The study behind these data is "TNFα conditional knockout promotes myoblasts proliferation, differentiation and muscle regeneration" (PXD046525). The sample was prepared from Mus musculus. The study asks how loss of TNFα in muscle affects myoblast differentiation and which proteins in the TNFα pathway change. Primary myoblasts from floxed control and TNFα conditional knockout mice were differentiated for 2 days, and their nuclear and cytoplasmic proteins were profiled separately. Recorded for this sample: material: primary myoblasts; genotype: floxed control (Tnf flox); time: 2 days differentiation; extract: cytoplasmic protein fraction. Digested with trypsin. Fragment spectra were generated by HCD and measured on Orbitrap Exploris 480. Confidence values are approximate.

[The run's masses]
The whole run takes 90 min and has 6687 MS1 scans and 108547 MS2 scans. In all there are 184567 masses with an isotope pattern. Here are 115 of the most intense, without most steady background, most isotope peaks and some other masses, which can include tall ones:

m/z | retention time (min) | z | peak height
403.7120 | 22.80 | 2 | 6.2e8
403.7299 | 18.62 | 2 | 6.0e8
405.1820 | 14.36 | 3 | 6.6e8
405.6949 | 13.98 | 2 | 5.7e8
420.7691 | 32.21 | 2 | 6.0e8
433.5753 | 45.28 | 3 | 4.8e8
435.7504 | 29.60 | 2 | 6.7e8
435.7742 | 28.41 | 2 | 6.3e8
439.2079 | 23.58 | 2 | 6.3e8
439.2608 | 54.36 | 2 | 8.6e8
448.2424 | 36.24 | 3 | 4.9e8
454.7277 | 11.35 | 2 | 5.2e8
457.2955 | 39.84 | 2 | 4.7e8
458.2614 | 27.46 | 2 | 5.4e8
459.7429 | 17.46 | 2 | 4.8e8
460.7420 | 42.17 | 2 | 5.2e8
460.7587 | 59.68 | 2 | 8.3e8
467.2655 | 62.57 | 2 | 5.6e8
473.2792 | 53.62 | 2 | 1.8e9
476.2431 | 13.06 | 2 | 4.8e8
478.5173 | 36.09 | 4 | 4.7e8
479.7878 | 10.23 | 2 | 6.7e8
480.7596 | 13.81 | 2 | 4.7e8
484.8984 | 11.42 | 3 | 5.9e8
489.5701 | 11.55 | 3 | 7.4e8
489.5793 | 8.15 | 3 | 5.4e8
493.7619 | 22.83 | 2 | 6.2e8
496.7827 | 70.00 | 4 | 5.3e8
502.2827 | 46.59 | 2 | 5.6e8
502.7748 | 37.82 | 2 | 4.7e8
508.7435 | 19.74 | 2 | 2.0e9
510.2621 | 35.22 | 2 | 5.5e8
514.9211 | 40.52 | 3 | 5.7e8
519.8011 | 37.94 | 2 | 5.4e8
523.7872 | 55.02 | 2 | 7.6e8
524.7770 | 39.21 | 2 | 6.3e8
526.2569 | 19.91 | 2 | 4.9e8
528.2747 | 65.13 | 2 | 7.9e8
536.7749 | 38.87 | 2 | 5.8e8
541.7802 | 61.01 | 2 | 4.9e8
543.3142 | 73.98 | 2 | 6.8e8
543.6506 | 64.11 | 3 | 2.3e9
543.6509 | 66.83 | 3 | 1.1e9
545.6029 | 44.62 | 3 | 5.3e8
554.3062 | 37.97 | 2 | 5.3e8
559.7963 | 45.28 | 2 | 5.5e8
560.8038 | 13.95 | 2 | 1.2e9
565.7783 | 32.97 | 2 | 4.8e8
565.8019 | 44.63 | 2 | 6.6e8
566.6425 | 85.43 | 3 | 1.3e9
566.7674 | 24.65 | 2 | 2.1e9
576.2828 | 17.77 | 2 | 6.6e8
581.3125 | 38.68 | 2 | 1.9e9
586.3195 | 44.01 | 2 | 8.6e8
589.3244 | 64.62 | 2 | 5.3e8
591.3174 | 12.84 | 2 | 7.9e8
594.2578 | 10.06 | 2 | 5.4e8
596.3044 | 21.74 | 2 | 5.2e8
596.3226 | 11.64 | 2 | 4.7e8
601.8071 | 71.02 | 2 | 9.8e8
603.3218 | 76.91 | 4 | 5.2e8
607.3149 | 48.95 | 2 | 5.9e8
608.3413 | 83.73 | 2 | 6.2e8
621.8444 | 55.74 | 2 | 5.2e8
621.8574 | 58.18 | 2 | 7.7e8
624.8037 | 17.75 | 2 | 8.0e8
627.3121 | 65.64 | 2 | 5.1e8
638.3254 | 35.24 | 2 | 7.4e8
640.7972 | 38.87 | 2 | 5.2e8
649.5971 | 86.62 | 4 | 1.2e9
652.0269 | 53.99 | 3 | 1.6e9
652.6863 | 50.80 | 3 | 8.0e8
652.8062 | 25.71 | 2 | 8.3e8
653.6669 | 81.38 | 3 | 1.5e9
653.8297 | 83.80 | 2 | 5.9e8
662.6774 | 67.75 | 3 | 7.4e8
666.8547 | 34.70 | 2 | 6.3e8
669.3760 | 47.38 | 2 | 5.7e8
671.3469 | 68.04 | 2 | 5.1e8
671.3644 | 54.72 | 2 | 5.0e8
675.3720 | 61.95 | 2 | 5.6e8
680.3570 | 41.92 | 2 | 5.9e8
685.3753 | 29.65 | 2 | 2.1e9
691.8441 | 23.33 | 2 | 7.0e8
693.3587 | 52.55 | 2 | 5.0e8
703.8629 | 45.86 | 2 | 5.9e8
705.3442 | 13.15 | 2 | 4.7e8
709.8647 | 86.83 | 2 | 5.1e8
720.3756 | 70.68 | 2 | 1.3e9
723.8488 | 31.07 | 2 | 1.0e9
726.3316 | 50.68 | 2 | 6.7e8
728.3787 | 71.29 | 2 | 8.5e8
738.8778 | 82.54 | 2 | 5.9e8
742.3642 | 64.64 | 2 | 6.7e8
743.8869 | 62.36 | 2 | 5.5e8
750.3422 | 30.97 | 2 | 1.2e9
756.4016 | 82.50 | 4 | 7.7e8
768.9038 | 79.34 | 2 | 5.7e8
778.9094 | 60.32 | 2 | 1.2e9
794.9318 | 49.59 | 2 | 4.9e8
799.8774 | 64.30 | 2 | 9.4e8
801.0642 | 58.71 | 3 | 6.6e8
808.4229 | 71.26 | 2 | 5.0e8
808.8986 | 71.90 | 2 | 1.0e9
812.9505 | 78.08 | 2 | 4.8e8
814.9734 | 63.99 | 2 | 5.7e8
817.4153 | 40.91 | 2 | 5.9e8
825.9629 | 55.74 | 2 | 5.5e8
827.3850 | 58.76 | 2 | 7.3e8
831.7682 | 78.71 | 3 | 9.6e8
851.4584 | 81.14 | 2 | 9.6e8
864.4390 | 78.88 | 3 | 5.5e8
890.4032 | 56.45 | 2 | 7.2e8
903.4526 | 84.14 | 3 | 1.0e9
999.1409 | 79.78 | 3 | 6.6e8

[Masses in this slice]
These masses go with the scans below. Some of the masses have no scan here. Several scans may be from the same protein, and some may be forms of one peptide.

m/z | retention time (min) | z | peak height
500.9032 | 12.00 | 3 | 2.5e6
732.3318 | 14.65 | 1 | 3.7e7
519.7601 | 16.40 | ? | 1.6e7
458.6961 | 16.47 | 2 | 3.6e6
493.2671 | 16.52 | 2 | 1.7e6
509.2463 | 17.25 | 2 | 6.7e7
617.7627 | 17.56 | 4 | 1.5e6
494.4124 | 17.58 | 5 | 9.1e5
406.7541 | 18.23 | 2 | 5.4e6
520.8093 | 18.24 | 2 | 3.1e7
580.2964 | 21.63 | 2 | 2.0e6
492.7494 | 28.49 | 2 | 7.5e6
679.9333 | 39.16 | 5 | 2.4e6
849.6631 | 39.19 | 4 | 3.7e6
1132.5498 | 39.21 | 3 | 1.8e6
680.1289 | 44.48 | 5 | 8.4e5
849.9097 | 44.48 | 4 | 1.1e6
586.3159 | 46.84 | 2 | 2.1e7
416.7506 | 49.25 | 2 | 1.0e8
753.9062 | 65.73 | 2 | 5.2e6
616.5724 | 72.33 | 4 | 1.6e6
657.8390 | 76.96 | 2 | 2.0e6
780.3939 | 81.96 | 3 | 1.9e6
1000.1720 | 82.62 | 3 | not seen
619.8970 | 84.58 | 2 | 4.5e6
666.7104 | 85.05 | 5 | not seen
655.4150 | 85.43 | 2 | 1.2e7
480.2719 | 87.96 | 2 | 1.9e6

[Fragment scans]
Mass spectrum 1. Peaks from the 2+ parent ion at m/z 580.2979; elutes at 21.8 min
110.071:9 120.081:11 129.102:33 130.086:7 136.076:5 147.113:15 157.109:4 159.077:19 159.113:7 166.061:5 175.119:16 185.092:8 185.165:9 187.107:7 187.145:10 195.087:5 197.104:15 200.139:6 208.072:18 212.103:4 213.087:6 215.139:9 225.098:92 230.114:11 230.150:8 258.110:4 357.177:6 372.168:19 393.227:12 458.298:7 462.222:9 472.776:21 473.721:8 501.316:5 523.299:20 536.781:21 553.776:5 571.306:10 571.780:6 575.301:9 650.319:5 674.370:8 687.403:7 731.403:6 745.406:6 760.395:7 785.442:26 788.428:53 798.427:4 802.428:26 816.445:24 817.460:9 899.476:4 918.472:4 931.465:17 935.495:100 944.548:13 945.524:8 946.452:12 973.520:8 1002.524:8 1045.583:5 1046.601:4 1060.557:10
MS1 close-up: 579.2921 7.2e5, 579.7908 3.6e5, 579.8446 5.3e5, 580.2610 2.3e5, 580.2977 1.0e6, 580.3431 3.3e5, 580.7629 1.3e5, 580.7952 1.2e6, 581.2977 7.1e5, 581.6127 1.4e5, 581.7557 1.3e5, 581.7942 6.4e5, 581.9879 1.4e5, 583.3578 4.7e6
Top hit: SHFGTENVLR
Probability: 99%
Ions assigned:
110.071  Imm-H
120.081  Imm-F
157.109  y1-H2O
159.077  internal-GT
175.119  y1
197.104  a2
225.098  b2
372.168  b3
501.316  y4
536.781  y9++
571.780  precursor-NH3++
731.403  y6
788.428  y7
918.472  y8-NH3
935.495  y8

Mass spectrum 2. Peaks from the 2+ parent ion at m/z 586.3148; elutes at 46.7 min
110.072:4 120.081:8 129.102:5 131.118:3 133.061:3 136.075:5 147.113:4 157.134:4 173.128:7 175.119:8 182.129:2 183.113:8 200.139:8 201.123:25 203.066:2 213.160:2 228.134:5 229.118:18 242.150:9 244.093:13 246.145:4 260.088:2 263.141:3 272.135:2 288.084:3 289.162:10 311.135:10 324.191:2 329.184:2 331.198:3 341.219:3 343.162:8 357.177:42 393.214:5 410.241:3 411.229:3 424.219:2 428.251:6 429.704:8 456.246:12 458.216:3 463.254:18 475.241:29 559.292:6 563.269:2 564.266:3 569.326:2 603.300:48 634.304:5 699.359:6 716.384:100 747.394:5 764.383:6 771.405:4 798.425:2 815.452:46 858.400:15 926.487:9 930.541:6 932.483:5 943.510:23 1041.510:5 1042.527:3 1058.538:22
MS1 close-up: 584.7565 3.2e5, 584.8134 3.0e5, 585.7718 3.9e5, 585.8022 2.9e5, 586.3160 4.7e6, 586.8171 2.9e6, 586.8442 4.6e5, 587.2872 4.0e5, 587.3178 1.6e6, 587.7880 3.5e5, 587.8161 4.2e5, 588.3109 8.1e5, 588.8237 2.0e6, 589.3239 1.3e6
Top hit: LDQVLQWNR
Probability: 99%
Ions assigned:
175.119  y1
200.139  internal-QV-CO
201.123  a2
213.160  internal-VL
228.134  internal-QV
229.118  b2
242.150  internal-LQ
244.093  internal-DQ
272.135  y2-NH3
289.162  y2
329.184  a3
341.219  internal-QVL
343.162  internal-DQV
357.177  b3
428.251  a4
456.246  b4
458.216  y3-NH3
475.241  y3
569.326  b5
603.300  y4
699.359  y5-NH3
716.384  y5
798.425  y6-NH3
815.452  y6
926.487  y7-NH3
943.510  y7
1041.510  y8-NH3
1058.538  y8

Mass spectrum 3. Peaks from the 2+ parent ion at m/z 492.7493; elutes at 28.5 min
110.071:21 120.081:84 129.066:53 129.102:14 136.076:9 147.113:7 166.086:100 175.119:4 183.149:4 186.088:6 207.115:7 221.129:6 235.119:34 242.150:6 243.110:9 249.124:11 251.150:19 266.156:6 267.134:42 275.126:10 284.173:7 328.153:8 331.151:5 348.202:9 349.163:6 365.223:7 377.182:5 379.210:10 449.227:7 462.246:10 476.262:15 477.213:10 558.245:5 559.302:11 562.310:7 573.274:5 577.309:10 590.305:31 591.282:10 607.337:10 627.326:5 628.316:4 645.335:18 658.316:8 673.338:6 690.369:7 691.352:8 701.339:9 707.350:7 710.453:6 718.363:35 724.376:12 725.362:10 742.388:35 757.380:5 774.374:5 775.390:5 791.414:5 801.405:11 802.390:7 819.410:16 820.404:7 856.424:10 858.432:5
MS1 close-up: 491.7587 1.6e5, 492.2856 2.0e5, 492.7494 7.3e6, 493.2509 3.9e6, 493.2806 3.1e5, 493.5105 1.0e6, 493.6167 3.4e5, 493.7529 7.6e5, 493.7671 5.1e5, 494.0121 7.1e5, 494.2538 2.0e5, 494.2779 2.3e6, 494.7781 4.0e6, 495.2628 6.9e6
Top hit: GANPHLQTF
Probability: 99%
Ions assigned:
110.071  Imm-H
120.081  Imm-F
129.066  b2
166.086  y1
186.088  internal-AN
235.119  internal-PH
242.150  internal-LQ
243.110  b3
249.124  y2-H2O
251.150  internal-HL
267.134  y2
348.202  internal-PHL
349.163  internal-NPH
377.182  y3-H2O
379.210  internal-HLQ
462.246  internal-NPHL
476.262  internal-PHLQ
562.310  a6
573.274  b6-NH3
577.309  internal-PHLQT
590.305  b6
627.326  y5-H2O
645.335  y5
690.369  a7
701.339  b7-NH3
718.363  b7
724.376  y6-H2O
725.362  y6-NH3
742.388  y6
791.414  a8
801.405  b8-H2O
802.390  b8-NH3
819.410  b8
856.424  y7

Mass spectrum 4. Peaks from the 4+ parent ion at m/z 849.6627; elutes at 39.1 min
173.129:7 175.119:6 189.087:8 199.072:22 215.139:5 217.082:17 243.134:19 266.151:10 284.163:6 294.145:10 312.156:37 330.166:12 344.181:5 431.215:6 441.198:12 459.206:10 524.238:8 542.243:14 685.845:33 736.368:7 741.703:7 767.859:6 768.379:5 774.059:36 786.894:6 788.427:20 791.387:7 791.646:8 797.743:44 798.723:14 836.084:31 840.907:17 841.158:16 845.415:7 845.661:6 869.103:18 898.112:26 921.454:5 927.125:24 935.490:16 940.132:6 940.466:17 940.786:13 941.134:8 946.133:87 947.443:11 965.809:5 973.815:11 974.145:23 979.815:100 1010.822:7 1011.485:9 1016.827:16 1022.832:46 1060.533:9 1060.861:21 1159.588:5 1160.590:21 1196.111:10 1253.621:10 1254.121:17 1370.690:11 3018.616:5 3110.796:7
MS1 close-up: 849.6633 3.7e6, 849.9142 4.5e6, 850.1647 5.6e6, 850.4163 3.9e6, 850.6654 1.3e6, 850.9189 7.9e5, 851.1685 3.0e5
Against scan 1, the neutral mass is about 2236.04 Da heavier. The peaks in common include that scan's y1, y7 and y8.
Top hit: ESLETGSSVDAPPRPYHTTPNSHFGTENVLR
Probability: 99%
Ions assigned:
175.119  y1
189.087  a2
199.072  b2-H2O
215.139  internal-LE-CO
217.082  b2
243.134  internal-LE
266.151  internal-APP
312.156  b3-H2O
330.166  b3
344.181  internal-LET
431.215  a4
441.198  b4-H2O
459.206  b4
542.243  b5-H2O
685.845  y12++
736.368  y13++
741.703  y19+++
774.059  y20+++
786.894  y14++
788.427  y7
797.743  y21+++
836.084  y22+++
845.415  precursor-NH3++++
845.661  precursor-NH3++++ 13C
869.103  y23+++
898.112  y24+++
927.125  y25+++
935.490  y8
946.133  y26+++
979.815  y27+++
1022.832  y28+++
1060.533  y29+++
1060.861  y29+++ 13C
1159.588  y10
1160.590  y20++
1196.111  y21++
1253.621  y22++
1254.121  y22++ 13C
1370.690  y12

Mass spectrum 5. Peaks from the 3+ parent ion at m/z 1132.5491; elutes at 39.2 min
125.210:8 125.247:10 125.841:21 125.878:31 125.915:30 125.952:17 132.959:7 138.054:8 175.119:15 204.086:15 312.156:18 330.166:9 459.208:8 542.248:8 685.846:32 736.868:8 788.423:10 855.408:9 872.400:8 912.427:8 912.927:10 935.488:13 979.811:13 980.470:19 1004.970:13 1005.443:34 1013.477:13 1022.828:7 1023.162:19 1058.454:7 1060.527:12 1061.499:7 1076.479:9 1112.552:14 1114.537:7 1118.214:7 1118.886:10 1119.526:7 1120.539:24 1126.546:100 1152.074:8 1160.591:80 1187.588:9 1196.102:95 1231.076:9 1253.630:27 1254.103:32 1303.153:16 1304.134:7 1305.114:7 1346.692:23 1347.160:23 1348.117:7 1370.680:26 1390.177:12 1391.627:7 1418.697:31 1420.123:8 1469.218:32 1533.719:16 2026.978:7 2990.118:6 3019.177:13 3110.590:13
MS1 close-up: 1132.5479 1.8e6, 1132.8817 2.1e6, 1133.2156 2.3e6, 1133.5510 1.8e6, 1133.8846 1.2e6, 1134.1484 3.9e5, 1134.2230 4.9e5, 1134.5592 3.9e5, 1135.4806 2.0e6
Same neutral mass as scan 4, at another charge and at about the same time. Recurring here: that scan's y8, y12, y12++, y20++, y21++, y22++, y28+++ and y29+++.
Top hit: ESLETGSSVDAPPRPYHTTPNSHFGTENVLR
Probability: 99%
Ions assigned:
175.119  y1
312.156  b3-H2O
330.166  b3
459.208  b4
542.248  b5-H2O
685.846  y12++
788.423  y7
855.408  y15++
872.400  b9-H2O
912.427  b17++
912.927  b17++ 13C
935.488  y8
1004.970  b19-NH3++
1005.443  b10
1013.477  b19++
1022.828  y28+++
1023.162  y28+++ 13C
1058.454  b11-H2O
1060.527  y29+++
1076.479  b11
1126.546  precursor-H2O+++
1152.074  y20-NH3++
1160.591  y20++
1187.588  y21-NH3++
1196.102  y21++
1231.076  b23++
1253.630  y22++
1303.153  y23++
1346.692  y24++
1370.680  y12
1390.177  y25++
1418.697  y26++
1469.218  y27++
1533.719  y28++

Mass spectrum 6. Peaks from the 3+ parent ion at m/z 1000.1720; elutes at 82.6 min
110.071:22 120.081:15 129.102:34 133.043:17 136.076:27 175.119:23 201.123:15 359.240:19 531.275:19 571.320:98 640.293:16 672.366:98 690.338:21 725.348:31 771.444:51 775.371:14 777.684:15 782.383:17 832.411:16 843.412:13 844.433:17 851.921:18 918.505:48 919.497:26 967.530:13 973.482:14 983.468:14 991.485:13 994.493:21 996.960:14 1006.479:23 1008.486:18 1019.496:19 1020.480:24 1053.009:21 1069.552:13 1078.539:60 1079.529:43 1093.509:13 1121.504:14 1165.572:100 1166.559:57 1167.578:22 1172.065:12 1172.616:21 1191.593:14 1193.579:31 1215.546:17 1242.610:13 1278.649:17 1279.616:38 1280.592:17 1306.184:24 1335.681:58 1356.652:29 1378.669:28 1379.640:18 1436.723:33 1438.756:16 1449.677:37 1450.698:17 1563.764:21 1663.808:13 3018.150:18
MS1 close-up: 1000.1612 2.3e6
Top hit: KDLSSPSQYDTGVALTGLSC[Carbamidomethyl]FVTPDLAR
Probability: 99%
Ions assigned:
120.081  Imm-F
133.043  Imm-C(cam)
136.076  Imm-Y
175.119  y1
201.123  internal-LS
359.240  y3
531.275  b5
571.320  y5
640.293  b12++
672.366  y6
725.348  b14++
771.444  y7
832.411  b16++
843.412  b8
851.921  b17-H2O++
918.505  y8
994.493  precursor-NH3+++
1006.479  b9
1069.552  y20-H2O++
1078.539  y9
1093.509  a10
1121.504  b10
1165.572  y10
1278.649  y11
1335.681  y12
1378.669  b13
1436.723  y13
1449.677  b14
1663.808  b16

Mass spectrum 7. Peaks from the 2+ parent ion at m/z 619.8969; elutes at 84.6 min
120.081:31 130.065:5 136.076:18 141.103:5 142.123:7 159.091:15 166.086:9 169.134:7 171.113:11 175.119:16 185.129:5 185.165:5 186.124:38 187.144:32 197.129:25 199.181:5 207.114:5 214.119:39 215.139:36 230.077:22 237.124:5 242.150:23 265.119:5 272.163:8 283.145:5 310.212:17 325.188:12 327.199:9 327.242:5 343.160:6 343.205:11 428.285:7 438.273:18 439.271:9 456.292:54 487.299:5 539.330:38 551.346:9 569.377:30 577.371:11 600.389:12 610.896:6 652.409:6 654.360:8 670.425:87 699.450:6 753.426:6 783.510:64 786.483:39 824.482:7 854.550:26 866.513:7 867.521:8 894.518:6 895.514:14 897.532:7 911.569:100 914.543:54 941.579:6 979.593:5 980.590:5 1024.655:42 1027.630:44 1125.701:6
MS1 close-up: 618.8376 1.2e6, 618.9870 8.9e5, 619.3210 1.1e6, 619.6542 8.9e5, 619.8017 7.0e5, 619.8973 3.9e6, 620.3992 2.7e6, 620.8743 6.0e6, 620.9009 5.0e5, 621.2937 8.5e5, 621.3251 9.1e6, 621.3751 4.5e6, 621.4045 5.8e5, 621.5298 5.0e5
Top hit: LTLGALTLPLAR
Probability: 99%
Ions assigned:
171.113  internal-LG
175.119  y1
185.129  internal-AL
187.144  a2
197.129  b2-H2O
215.139  b2
242.150  internal-LGA
272.163  internal-TLG
310.212  b3-H2O
327.199  y6-NH3++
438.273  b5-H2O
439.271  y4-NH3
456.292  y4
610.896  precursor-H2O++
652.409  b7-H2O
670.425  b7
783.510  b8
854.550  y8
911.569  y9
1024.655  y10
1125.701  y11

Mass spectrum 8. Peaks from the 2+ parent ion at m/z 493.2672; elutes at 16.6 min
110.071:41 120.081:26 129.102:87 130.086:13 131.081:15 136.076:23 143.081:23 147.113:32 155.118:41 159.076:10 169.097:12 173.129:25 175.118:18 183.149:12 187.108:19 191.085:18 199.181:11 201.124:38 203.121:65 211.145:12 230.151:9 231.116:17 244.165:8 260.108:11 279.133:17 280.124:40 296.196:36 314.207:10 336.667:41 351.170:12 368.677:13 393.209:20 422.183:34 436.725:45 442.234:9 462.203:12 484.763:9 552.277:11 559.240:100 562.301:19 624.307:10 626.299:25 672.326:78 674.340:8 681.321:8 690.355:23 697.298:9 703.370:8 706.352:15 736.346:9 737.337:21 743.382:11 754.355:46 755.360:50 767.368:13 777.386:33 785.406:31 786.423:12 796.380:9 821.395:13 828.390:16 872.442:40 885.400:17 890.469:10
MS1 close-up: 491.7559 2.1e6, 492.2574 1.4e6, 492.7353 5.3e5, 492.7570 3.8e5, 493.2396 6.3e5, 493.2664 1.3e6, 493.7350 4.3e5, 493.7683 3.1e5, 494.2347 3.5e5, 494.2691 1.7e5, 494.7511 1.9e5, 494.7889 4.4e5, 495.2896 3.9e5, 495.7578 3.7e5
Top hit: ISIIHSC[Carbamidomethyl]R
Probability: 99%
Ions assigned:
110.071  Imm-H
173.129  a2
175.118  y1
201.124  b2
280.124  y4++
296.196  b3-H2O
314.207  b3
336.667  y5++
393.209  y6++
422.183  y3
436.725  y7++
559.240  y4
672.326  y5
785.406  y6
872.442  y7

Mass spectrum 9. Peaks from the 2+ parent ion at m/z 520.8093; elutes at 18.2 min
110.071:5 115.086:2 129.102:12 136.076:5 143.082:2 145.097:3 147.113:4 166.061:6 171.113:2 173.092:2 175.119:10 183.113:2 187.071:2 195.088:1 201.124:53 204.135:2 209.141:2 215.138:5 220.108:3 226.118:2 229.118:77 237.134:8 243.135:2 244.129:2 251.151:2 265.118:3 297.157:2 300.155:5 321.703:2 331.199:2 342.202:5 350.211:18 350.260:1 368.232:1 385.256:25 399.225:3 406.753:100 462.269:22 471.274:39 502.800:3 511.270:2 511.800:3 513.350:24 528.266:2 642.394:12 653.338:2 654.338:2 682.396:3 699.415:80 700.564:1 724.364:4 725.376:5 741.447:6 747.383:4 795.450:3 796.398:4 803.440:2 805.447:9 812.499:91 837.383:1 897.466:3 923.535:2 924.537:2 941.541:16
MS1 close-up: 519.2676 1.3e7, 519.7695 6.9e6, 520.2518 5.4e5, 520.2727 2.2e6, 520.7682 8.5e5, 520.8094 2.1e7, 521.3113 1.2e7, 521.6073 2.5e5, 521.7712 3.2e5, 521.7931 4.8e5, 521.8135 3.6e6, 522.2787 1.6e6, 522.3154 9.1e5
Top hit: VELGEKPLR
Probability: 99%
Ions assigned:
171.113  internal-LG
175.119  y1
187.071  internal-GE
201.124  a2
215.138  internal-EL-CO
229.118  b2
243.135  internal-EL
300.155  internal-ELG
321.703  y5++
342.202  b3
350.211  y6++
368.232  y3-NH3
385.256  y3
399.225  b4
406.753  y7++
462.269  y8-H2O++
471.274  y8++
511.800  precursor-H2O++
513.350  y4
528.266  b5
642.394  y5
699.415  y6
812.499  y7
923.535  y8-H2O
924.537  y8-H2O 13C
941.541  y8

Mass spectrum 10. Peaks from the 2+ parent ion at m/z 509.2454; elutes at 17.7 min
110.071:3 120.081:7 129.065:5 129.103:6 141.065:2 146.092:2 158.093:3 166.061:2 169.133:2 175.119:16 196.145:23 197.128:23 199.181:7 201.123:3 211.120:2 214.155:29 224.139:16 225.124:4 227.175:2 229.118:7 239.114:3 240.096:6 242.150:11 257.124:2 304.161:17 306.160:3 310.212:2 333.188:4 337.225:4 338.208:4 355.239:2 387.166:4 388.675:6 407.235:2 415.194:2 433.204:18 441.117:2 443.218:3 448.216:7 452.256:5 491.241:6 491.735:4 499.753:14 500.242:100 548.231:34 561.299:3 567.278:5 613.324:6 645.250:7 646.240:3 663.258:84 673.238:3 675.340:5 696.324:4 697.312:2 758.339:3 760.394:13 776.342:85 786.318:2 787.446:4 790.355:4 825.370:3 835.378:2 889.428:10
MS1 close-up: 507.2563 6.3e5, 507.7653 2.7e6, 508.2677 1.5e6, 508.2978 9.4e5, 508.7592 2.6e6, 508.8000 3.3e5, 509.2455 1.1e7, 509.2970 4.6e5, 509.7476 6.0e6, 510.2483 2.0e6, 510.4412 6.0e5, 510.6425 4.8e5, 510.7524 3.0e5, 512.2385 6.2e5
Top hit: QLLDDEER
Probability: 99%
Ions assigned:
158.093  y1-NH3
175.119  y1
199.181  internal-LL-CO
201.123  internal-LD-CO
214.155  a2
224.139  b2-H2O
225.124  b2-NH3
227.175  internal-LL
229.118  internal-LD
242.150  b2
304.161  y2
337.225  b3-H2O
338.208  b3-NH3
388.675  y6++
415.194  y3-H2O
433.204  y3
500.242  precursor-H2O++
548.231  y4
567.278  b5-H2O
645.250  y5-H2O
663.258  y5
696.324  b6-H2O
776.342  y6
825.370  b7-H2O
889.428  y7

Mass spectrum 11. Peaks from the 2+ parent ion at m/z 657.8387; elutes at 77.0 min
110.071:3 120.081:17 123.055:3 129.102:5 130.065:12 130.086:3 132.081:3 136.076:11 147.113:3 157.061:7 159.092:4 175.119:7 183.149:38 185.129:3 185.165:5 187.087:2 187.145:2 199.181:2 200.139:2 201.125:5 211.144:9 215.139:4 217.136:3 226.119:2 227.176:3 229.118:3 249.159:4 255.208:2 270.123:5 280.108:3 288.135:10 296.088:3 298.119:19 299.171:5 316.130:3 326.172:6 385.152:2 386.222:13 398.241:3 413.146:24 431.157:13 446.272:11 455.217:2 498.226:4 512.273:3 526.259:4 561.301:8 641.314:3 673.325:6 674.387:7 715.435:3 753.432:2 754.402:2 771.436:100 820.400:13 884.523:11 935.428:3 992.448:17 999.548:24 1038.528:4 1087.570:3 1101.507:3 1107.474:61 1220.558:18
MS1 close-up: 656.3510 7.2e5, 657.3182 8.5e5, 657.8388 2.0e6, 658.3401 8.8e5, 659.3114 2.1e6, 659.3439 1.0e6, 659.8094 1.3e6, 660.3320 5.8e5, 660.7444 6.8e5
Top hit: EWDLPLDGTLR
Probability: 99%
Ions assigned:
159.092  Imm-W
175.119  y1
183.149  internal-LP-CO
187.145  internal-TL-CO
201.125  internal-DL-CO
211.144  internal-LP
215.139  internal-TL
229.118  internal-DL
288.135  a2
298.119  b2-H2O
316.130  b2
326.172  internal-DLP
386.222  y7++
413.146  b3-H2O
431.157  b3
446.272  y4
561.301  y5
674.387  y6
753.432  y7-H2O
771.436  y7
884.523  y8
999.548  y9

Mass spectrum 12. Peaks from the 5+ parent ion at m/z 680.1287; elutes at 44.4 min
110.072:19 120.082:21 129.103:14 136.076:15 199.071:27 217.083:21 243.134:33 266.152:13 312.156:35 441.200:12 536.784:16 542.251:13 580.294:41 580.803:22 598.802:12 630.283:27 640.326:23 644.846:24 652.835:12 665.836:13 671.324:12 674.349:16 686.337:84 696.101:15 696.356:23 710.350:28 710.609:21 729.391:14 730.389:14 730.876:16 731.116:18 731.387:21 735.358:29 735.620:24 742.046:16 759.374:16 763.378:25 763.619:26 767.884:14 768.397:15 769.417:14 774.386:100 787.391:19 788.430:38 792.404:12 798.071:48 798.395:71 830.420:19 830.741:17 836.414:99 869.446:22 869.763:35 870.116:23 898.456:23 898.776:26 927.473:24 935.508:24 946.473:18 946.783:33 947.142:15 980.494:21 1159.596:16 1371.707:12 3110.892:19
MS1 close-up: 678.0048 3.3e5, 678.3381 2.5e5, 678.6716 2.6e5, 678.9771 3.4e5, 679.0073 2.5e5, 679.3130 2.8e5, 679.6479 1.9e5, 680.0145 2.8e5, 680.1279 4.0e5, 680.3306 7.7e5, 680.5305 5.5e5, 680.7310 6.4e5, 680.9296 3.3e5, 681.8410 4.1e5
Compared with scan 5, this peptide measures about 0.98 Da heavier. The peaks in common include scan 5's y7 and y8. Moved by the same mass, divided by the ion's charge: that scan's y12++ to 686.337.
Top hit: ESLETGSSVDAPPRPYHTTPN[Deamidated]SHFGTENVLR
Probability: 90%
Ions assigned:
110.072  Imm-H
120.082  Imm-F
136.076  Imm-Y
199.071  b2-H2O
217.083  b2
243.134  internal-LE
266.152  internal-APP
312.156  b3-H2O
441.200  b4-H2O
536.784  y9++
542.251  b5-H2O
580.294  y10++
686.337  y12++
742.046  y19+++
774.386  y20+++
787.391  y14++
788.430  y7
798.071  y21+++
836.414  y22+++
869.446  y23+++
898.456  y24+++
927.473  y25+++
935.508  y8
946.473  y26+++
1159.596  y10

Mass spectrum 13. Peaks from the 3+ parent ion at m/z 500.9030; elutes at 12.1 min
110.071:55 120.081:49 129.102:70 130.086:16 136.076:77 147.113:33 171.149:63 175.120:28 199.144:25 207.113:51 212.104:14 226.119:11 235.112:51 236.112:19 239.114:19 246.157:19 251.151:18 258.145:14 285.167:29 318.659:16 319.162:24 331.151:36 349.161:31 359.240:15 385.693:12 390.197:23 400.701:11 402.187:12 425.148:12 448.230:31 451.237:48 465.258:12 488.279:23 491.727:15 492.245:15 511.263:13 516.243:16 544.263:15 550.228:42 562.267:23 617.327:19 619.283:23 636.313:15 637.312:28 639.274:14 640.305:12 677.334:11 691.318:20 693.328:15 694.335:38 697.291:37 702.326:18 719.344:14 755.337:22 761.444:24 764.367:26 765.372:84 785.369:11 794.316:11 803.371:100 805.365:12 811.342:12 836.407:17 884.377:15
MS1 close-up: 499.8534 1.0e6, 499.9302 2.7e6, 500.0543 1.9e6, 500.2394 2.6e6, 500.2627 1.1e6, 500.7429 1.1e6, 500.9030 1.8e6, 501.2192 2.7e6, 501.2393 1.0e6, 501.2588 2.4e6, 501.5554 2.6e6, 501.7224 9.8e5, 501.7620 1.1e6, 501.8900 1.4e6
Top hit: RQPEEDEEELAR
Probability: 90%
Ions assigned:
175.120  y1
246.157  y2
285.167  b2
359.240  y3
488.279  y4
511.263  b4
617.327  y5
640.305  b5
755.337  b6
884.377  b7

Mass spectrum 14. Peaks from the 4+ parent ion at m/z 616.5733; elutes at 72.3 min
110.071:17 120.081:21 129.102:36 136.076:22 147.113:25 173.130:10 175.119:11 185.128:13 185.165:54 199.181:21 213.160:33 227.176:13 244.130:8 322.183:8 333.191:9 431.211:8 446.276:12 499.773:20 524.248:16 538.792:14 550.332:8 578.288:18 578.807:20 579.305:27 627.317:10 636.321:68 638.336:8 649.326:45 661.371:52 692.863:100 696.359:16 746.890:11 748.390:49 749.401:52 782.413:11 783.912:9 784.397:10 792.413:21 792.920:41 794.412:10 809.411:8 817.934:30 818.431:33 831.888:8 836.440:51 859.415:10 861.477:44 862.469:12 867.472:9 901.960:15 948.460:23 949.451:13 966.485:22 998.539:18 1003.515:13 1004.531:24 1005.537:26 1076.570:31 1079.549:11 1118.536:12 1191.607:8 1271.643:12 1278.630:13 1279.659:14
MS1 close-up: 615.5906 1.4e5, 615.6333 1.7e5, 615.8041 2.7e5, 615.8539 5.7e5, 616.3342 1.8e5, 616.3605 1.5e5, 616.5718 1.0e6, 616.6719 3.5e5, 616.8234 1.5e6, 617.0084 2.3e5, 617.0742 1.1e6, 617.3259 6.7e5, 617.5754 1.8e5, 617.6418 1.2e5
Top hit: KFAVSQMSSLLDSAHLVASSTQR
Probability: 99%
Ions assigned:
110.071  Imm-H
120.081  Imm-F
175.119  y1
185.165  internal-LV-CO
199.181  internal-LL-CO
213.160  internal-LV
227.176  internal-LL
322.183  b6-H2O++
431.211  b8-H2O++
446.276  b4
499.773  y9++
578.288  y5
578.807  y11++
579.305  y11++ 13C
627.317  y12-H2O++
636.321  y12++
649.326  y6
661.371  b6
692.863  y13++
748.390  y7
749.401  y14++
783.912  y15-H2O++
784.397  y15-NH3++
792.413  b7
792.920  y15++
836.440  y16++
861.477  y8
901.960  y17++
948.460  b9-H2O
949.451  b9-NH3
966.485  b9
998.539  y9
1079.549  b10
1271.643  y12

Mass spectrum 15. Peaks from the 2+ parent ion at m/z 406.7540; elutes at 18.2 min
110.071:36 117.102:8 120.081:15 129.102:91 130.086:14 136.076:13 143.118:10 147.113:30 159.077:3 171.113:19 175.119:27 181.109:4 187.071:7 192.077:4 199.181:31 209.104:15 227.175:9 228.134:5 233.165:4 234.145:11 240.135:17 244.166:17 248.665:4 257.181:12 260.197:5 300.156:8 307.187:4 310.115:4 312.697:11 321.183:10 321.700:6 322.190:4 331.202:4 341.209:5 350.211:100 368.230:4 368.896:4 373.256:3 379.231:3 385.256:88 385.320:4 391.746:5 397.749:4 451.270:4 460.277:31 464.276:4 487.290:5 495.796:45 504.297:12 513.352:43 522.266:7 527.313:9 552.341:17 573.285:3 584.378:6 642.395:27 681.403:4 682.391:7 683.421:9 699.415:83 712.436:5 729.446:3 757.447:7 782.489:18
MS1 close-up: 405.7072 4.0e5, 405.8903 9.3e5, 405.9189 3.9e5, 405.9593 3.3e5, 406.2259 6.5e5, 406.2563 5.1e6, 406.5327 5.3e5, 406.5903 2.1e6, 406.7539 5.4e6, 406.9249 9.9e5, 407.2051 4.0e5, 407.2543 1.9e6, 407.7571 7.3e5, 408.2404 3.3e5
Relative to scan 9, the neutral mass is about 228.11 Da lighter. The two peak together, so the shorter may have broken off the longer in the ion source. The peaks in common include scan 9's y1, y3, y4, y5, y5++, y6 and y6++. Shifted by that mass: that scan's b4 to 171.113 (b2 here), b5 to 300.156 (b3 here).
Top hit: LGEKPLR
Probability: 98%
Ions assigned:
143.118  a2
159.077  internal-GE-CO
171.113  b2
175.119  y1
187.071  internal-GE
248.665  y4-NH3++
257.181  y4++
300.156  b3
312.697  y5-H2O++
321.700  y5++
341.209  y6-H2O++
350.211  y6++
368.230  y3-NH3
385.256  y3
397.749  precursor-H2O++
513.352  y4
642.395  y5
681.403  y6-H2O
682.391  y6-NH3
699.415  y6

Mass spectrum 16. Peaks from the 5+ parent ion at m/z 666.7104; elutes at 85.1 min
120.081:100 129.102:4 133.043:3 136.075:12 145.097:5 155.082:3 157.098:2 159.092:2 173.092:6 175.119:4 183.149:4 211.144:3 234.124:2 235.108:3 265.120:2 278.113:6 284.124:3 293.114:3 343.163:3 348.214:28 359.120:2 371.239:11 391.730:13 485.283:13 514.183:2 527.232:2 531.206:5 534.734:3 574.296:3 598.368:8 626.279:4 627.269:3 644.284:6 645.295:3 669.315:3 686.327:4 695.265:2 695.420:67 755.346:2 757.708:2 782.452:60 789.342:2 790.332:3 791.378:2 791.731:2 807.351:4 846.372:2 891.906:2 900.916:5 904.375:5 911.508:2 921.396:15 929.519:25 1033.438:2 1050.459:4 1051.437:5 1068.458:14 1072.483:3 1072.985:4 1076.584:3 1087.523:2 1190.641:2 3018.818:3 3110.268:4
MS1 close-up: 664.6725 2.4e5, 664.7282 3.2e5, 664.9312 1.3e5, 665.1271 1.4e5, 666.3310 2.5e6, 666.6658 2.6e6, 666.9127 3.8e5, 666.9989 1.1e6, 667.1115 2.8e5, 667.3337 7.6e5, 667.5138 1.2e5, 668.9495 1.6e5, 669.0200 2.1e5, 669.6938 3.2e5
Top hit: DREWVC[Carbamidomethyl]LAGVDDIEADILHYSGHGMDLDK
Probability: 60%
Ions assigned:
129.102  y1-H2O
133.043  Imm-C(cam)
136.075  Imm-Y
159.092  Imm-W
686.327  b5
846.372  b6
891.906  y16-H2O++
900.916  y16++
1072.483  y19++
1072.985  y19++ 13C
Likely also present: ATENDIYNFFSPLNPVR (3+), giving b2 173.092, y1 175.119, y3 371.239, y4 485.283, b5 531.206, y5 598.368, b6 644.284, y6 695.420, y7 782.452, b7 807.351, b8 921.396, y8 929.519, b9 1068.458, y9 1076.584

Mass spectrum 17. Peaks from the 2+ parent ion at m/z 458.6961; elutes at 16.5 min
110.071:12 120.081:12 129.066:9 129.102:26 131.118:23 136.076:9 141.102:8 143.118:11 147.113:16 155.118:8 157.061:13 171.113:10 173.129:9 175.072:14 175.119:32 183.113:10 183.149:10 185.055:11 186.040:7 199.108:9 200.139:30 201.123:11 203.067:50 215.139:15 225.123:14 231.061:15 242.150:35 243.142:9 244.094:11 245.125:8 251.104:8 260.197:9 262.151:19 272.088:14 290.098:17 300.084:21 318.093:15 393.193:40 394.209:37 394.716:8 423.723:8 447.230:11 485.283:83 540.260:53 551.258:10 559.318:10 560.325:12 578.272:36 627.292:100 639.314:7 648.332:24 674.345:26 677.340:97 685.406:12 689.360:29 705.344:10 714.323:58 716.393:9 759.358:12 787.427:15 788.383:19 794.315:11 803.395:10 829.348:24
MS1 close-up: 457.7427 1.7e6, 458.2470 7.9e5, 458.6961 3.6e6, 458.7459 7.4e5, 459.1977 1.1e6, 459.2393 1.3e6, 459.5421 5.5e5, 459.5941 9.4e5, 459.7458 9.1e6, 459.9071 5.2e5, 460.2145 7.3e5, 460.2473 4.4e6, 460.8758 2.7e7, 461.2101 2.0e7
Top hit: SN[Deamidated]SSFMSR
Probability: 98%
Ions assigned:
120.081  Imm-F
175.072  a2
175.119  y1
185.055  b2-H2O
186.040  b2-NH3
203.067  b2
245.125  y2-NH3
262.151  y2
272.088  b3-H2O
290.098  b3
393.193  y3
540.260  y4
627.292  y5
714.323  y6
829.348  y7

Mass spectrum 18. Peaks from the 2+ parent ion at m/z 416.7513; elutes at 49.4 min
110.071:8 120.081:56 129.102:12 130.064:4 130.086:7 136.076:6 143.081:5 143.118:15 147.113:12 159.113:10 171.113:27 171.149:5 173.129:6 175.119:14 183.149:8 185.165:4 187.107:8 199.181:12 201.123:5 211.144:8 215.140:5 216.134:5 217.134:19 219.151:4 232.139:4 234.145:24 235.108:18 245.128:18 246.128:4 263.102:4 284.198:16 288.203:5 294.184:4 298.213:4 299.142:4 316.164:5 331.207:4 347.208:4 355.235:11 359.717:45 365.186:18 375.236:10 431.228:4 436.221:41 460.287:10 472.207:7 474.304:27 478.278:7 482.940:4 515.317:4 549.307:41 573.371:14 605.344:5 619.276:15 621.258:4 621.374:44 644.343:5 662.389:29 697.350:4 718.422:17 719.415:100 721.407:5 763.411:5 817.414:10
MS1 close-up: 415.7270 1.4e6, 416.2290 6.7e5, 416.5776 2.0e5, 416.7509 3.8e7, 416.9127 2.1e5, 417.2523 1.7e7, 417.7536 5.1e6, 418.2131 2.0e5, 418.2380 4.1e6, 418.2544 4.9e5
Top hit: LGLLAMSK
Probability: 99%
Ions assigned:
129.102  y1-H2O
130.086  y1-NH3
143.118  a2
147.113  y1
171.113  b2
216.134  y2-H2O
234.145  y2
284.198  b3
298.213  internal-LLA
355.235  internal-GLLA
365.186  y3
436.221  y4
549.307  y5
662.389  y6
719.415  y7

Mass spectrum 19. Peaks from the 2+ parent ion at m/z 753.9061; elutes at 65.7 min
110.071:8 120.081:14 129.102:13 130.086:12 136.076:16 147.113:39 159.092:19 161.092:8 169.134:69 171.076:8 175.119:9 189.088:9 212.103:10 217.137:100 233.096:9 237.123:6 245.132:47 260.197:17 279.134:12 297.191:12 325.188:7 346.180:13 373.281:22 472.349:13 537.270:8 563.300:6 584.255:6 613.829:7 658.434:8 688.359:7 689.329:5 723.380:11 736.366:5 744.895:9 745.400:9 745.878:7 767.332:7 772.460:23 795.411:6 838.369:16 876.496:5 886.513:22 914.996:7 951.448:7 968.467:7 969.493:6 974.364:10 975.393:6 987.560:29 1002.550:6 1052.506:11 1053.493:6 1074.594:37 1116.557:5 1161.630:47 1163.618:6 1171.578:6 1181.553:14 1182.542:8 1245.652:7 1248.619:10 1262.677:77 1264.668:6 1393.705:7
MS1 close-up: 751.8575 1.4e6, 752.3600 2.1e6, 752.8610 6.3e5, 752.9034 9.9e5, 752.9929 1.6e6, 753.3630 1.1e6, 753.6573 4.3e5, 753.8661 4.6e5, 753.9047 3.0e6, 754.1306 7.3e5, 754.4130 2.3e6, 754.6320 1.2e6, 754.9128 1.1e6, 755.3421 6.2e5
Top hit: LMTSSTNNWVLIK
Probability: 99%
Ions assigned:
129.102  y1-H2O
130.086  y1-NH3
147.113  y1
159.092  Imm-W
161.092  internal-TS-CO
171.076  internal-TS-H2O
189.088  internal-TS
217.137  a2
233.096  internal-MT
245.132  b2
260.197  y2
346.180  b3
373.281  y3
472.349  y4
658.434  y5
688.359  y12-H2O++
744.895  precursor-H2O++
745.400  precursor-H2O++ 13C
886.513  y7
987.560  y8
1074.594  y9
1161.630  y10
1245.652  y11-NH3
1262.677  y11
1393.705  y12

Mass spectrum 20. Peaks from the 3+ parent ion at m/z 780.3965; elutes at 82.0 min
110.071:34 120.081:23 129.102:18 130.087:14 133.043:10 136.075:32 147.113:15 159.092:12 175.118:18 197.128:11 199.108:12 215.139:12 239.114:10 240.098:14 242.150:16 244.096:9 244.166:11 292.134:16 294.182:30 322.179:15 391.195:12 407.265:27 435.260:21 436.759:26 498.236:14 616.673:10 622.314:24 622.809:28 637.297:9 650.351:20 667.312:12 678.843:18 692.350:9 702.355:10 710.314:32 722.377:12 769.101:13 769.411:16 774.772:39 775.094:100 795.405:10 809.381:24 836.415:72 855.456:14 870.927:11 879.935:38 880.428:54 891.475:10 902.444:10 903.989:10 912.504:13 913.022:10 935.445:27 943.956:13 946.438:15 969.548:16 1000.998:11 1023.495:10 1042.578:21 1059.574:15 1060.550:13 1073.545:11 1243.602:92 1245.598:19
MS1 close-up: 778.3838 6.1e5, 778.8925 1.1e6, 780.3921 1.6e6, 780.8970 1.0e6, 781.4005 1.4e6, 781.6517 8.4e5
Top hit: EPILQSPMSLPSLHVFGDTDR
Probability: 99%
Ions assigned:
110.071  Imm-H
120.081  Imm-F
175.118  y1
199.108  a2
242.150  internal-LQ
322.179  b3-H2O
391.195  y3
435.260  b4-H2O
622.314  y11++
622.809  y11++ 13C
650.351  b6-H2O
678.843  y12++
710.314  y6
722.377  y13++
809.381  y7
836.415  y15++
870.927  y16-H2O++
879.935  y16++
935.445  y17-NH3++
943.956  y17++
946.438  y8
1243.602  y11

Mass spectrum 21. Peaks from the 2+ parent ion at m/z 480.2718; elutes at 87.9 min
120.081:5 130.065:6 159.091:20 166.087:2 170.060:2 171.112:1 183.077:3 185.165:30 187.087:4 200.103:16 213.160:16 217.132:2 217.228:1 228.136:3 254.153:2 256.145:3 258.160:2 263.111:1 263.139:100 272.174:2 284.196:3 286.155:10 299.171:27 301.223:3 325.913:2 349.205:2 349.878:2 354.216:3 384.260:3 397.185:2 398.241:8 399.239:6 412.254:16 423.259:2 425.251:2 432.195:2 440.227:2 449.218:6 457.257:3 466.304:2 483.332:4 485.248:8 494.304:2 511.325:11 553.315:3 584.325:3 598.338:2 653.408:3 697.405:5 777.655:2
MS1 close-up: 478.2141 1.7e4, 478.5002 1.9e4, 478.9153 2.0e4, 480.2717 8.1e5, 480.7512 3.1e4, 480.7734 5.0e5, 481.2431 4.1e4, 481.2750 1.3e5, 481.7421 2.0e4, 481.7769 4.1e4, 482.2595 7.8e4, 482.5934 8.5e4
Top hit: IVAQVWPF
Probability: 99%
Ions assigned:
120.081  Imm-F
159.091  Imm-W
166.087  y1
171.112  internal-VA
185.165  a2
200.103  internal-AQ
213.160  b2
228.136  internal-QV
258.160  internal-VW-CO
263.139  y2
284.196  b3
286.155  internal-VW
299.171  internal-VAQ
384.260  a4
398.241  internal-VAQV
412.254  b4
449.218  y3
483.332  a5
485.248  internal-AQVW
511.325  b5
697.405  b6

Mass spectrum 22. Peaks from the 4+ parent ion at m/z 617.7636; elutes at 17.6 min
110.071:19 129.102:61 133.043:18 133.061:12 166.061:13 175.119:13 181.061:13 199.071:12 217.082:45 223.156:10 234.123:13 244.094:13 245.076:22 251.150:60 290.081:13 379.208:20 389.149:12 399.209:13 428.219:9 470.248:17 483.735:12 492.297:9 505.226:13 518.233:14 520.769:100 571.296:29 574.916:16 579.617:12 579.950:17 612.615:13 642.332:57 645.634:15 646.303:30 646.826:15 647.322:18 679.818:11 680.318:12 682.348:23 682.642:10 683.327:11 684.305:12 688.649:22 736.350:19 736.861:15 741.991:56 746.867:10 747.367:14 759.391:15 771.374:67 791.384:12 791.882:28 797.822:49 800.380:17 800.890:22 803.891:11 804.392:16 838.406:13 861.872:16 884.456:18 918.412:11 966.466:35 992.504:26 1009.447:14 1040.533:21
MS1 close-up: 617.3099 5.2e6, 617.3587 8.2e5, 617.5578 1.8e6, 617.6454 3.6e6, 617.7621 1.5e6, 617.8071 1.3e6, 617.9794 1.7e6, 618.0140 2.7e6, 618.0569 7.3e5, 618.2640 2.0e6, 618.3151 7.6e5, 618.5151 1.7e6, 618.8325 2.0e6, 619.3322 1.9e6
Top hit: DEC[Carbamidomethyl]EVLKGEEEDHVDHDQER
Probability: 90%
Ions assigned:
110.071  Imm-H
133.043  Imm-C(cam)
175.119  y1
217.082  a2
245.076  b2
389.149  internal-C[Carbamidomethyl]EV
518.233  y8++
574.916  y14+++
612.615  y15+++
645.634  y16+++
684.305  y5
688.649  y17+++
741.991  y18+++
797.822  y13++
861.872  y14++
918.412  y15++
Likely also present: LHQLSGSDQLEATAHSR (3+), giving b2 251.150, b3 379.208, y3 399.209, y4 470.248, b4 492.297, y5 571.296, y6 642.332, y7 771.374, b8 838.406, y8 884.456, b9 966.466

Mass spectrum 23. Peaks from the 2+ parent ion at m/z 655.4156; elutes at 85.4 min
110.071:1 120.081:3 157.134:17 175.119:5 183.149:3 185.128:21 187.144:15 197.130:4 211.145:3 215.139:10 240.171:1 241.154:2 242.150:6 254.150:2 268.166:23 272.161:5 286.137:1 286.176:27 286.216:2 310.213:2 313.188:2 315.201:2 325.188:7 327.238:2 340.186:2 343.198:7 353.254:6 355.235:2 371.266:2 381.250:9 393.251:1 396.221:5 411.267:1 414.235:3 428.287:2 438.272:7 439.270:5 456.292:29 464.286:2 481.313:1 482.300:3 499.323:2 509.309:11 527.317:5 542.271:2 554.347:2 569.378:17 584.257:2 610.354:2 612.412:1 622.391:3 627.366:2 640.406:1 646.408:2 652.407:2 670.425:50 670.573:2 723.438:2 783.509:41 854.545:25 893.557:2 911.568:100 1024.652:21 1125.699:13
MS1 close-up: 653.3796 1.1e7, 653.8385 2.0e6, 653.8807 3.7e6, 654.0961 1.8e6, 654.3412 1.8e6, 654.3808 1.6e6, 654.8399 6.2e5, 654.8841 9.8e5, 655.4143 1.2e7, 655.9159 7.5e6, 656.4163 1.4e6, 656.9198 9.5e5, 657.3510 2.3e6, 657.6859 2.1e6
Compared with scan 7, the neutral mass is about 71.04 Da heavier. Shared peaks include that scan's y1, y4, y9, y10 and y11. Moved by the same mass: that scan's b2 to 286.176 (b3 here).
Top hit: ALTLGALTLPLAR
Probability: 99%
Ions assigned:
157.134  a2
175.119  y1
183.149  internal-LP-CO
185.128  b2
187.144  internal-LT-CO
197.130  internal-LT-H2O
211.145  internal-LP
215.139  internal-LT
242.150  internal-LGA
254.150  internal-TLG-H2O
268.166  b3-H2O
272.161  internal-TLG
286.176  b3
343.198  internal-TLGA
355.235  internal-LGAL
381.250  b4-H2O
438.272  b5-H2O
439.270  y4-NH3
456.292  y4
499.323  a6
509.309  b6-H2O
527.317  b6
554.347  y11-H2O++
569.378  y5
612.412  a7
622.391  b7-H2O
640.406  b7
646.408  precursor-H2O++
670.425  y6
723.438  b8-H2O
783.509  y7
893.557  y9-H2O
911.568  y9
1024.652  y10
1125.699  y11

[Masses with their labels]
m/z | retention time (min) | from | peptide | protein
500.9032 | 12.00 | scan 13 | RQPEEDEEELAR | Ap3d1
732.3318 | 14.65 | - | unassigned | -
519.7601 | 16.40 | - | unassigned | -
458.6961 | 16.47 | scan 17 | SN[Deamidated]SSFMSR | Esyt1
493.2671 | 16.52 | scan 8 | ISIIHSC[Carbamidomethyl]R | Esyt1
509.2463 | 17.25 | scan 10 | QLLDDEER | Esyt1
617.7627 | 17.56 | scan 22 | DEC[Carbamidomethyl]EVLKGEEEDHVDHDQER | Ap3d1
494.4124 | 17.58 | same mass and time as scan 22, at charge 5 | DEC[Carbamidomethyl]EVLKGEEEDHVDHDQER | Ap3d1
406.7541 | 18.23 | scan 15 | LGEKPLR | Esyt1
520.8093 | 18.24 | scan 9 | VELGEKPLR | Esyt1
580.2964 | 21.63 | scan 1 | SHFGTENVLR | Esyt1
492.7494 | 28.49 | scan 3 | GANPHLQTF | Esyt1
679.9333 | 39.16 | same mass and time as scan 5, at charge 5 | ESLETGSSVDAPPRPYHTTPNSHFGTENVLR | Esyt1
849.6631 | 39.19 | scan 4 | ESLETGSSVDAPPRPYHTTPNSHFGTENVLR | Esyt1
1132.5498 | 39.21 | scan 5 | ESLETGSSVDAPPRPYHTTPNSHFGTENVLR | Esyt1
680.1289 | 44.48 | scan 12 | ESLETGSSVDAPPRPYHTTPN[Deamidated]SHFGTENVLR | Esyt1
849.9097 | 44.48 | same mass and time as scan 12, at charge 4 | ESLETGSSVDAPPRPYHTTPN[Deamidated]SHFGTENVLR | Esyt1
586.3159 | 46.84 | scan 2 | LDQVLQWNR | Esyt1
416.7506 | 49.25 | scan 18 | LGLLAMSK | Ap3d1
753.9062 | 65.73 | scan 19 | LMTSSTNNWVLIK | Ap3d1
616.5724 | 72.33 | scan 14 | KFAVSQMSSLLDSAHLVASSTQR | Ap3d1
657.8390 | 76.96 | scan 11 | EWDLPLDGTLR | Esyt1
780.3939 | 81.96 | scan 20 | EPILQSPMSLPSLHVFGDTDR | Ovca2
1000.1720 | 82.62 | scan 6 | KDLSSPSQYDTGVALTGLSC[Carbamidomethyl]FVTPDLAR | Ap3d1
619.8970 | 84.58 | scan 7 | LTLGALTLPLAR | Esyt1
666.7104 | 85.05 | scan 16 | DREWVC[Carbamidomethyl]LAGVDDIEADILHYSGHGMDLDK (uncertain) | Tmppe, if the peptide is right
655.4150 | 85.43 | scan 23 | ALTLGALTLPLAR | Esyt1
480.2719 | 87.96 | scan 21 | IVAQVWPF | Esyt1

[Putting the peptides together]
- Scans 1, 2, 3, 4, 5, 7, 8, 9, 10, 11, 12, 15, 17, 21 and 23: 13 peptides of Extended synaptotagmin-1 (Esyt1, Q3U7R1). These scans cover residues 97-104, 135-142, 161-169, 174-182, 448-456, 541-553, 607-637, 977-984, 1030-1040 and 1049-1056 of its 1092 residues.
- Scans 6, 13, 14, 18, 19 and 22: 6 peptides of AP-3 complex subunit delta-1 (Ap3d1, O54774). These scans cover residues 118-145, 228-240, 322-329, 453-475, 656-667 and 896-915 of its 1199 residues.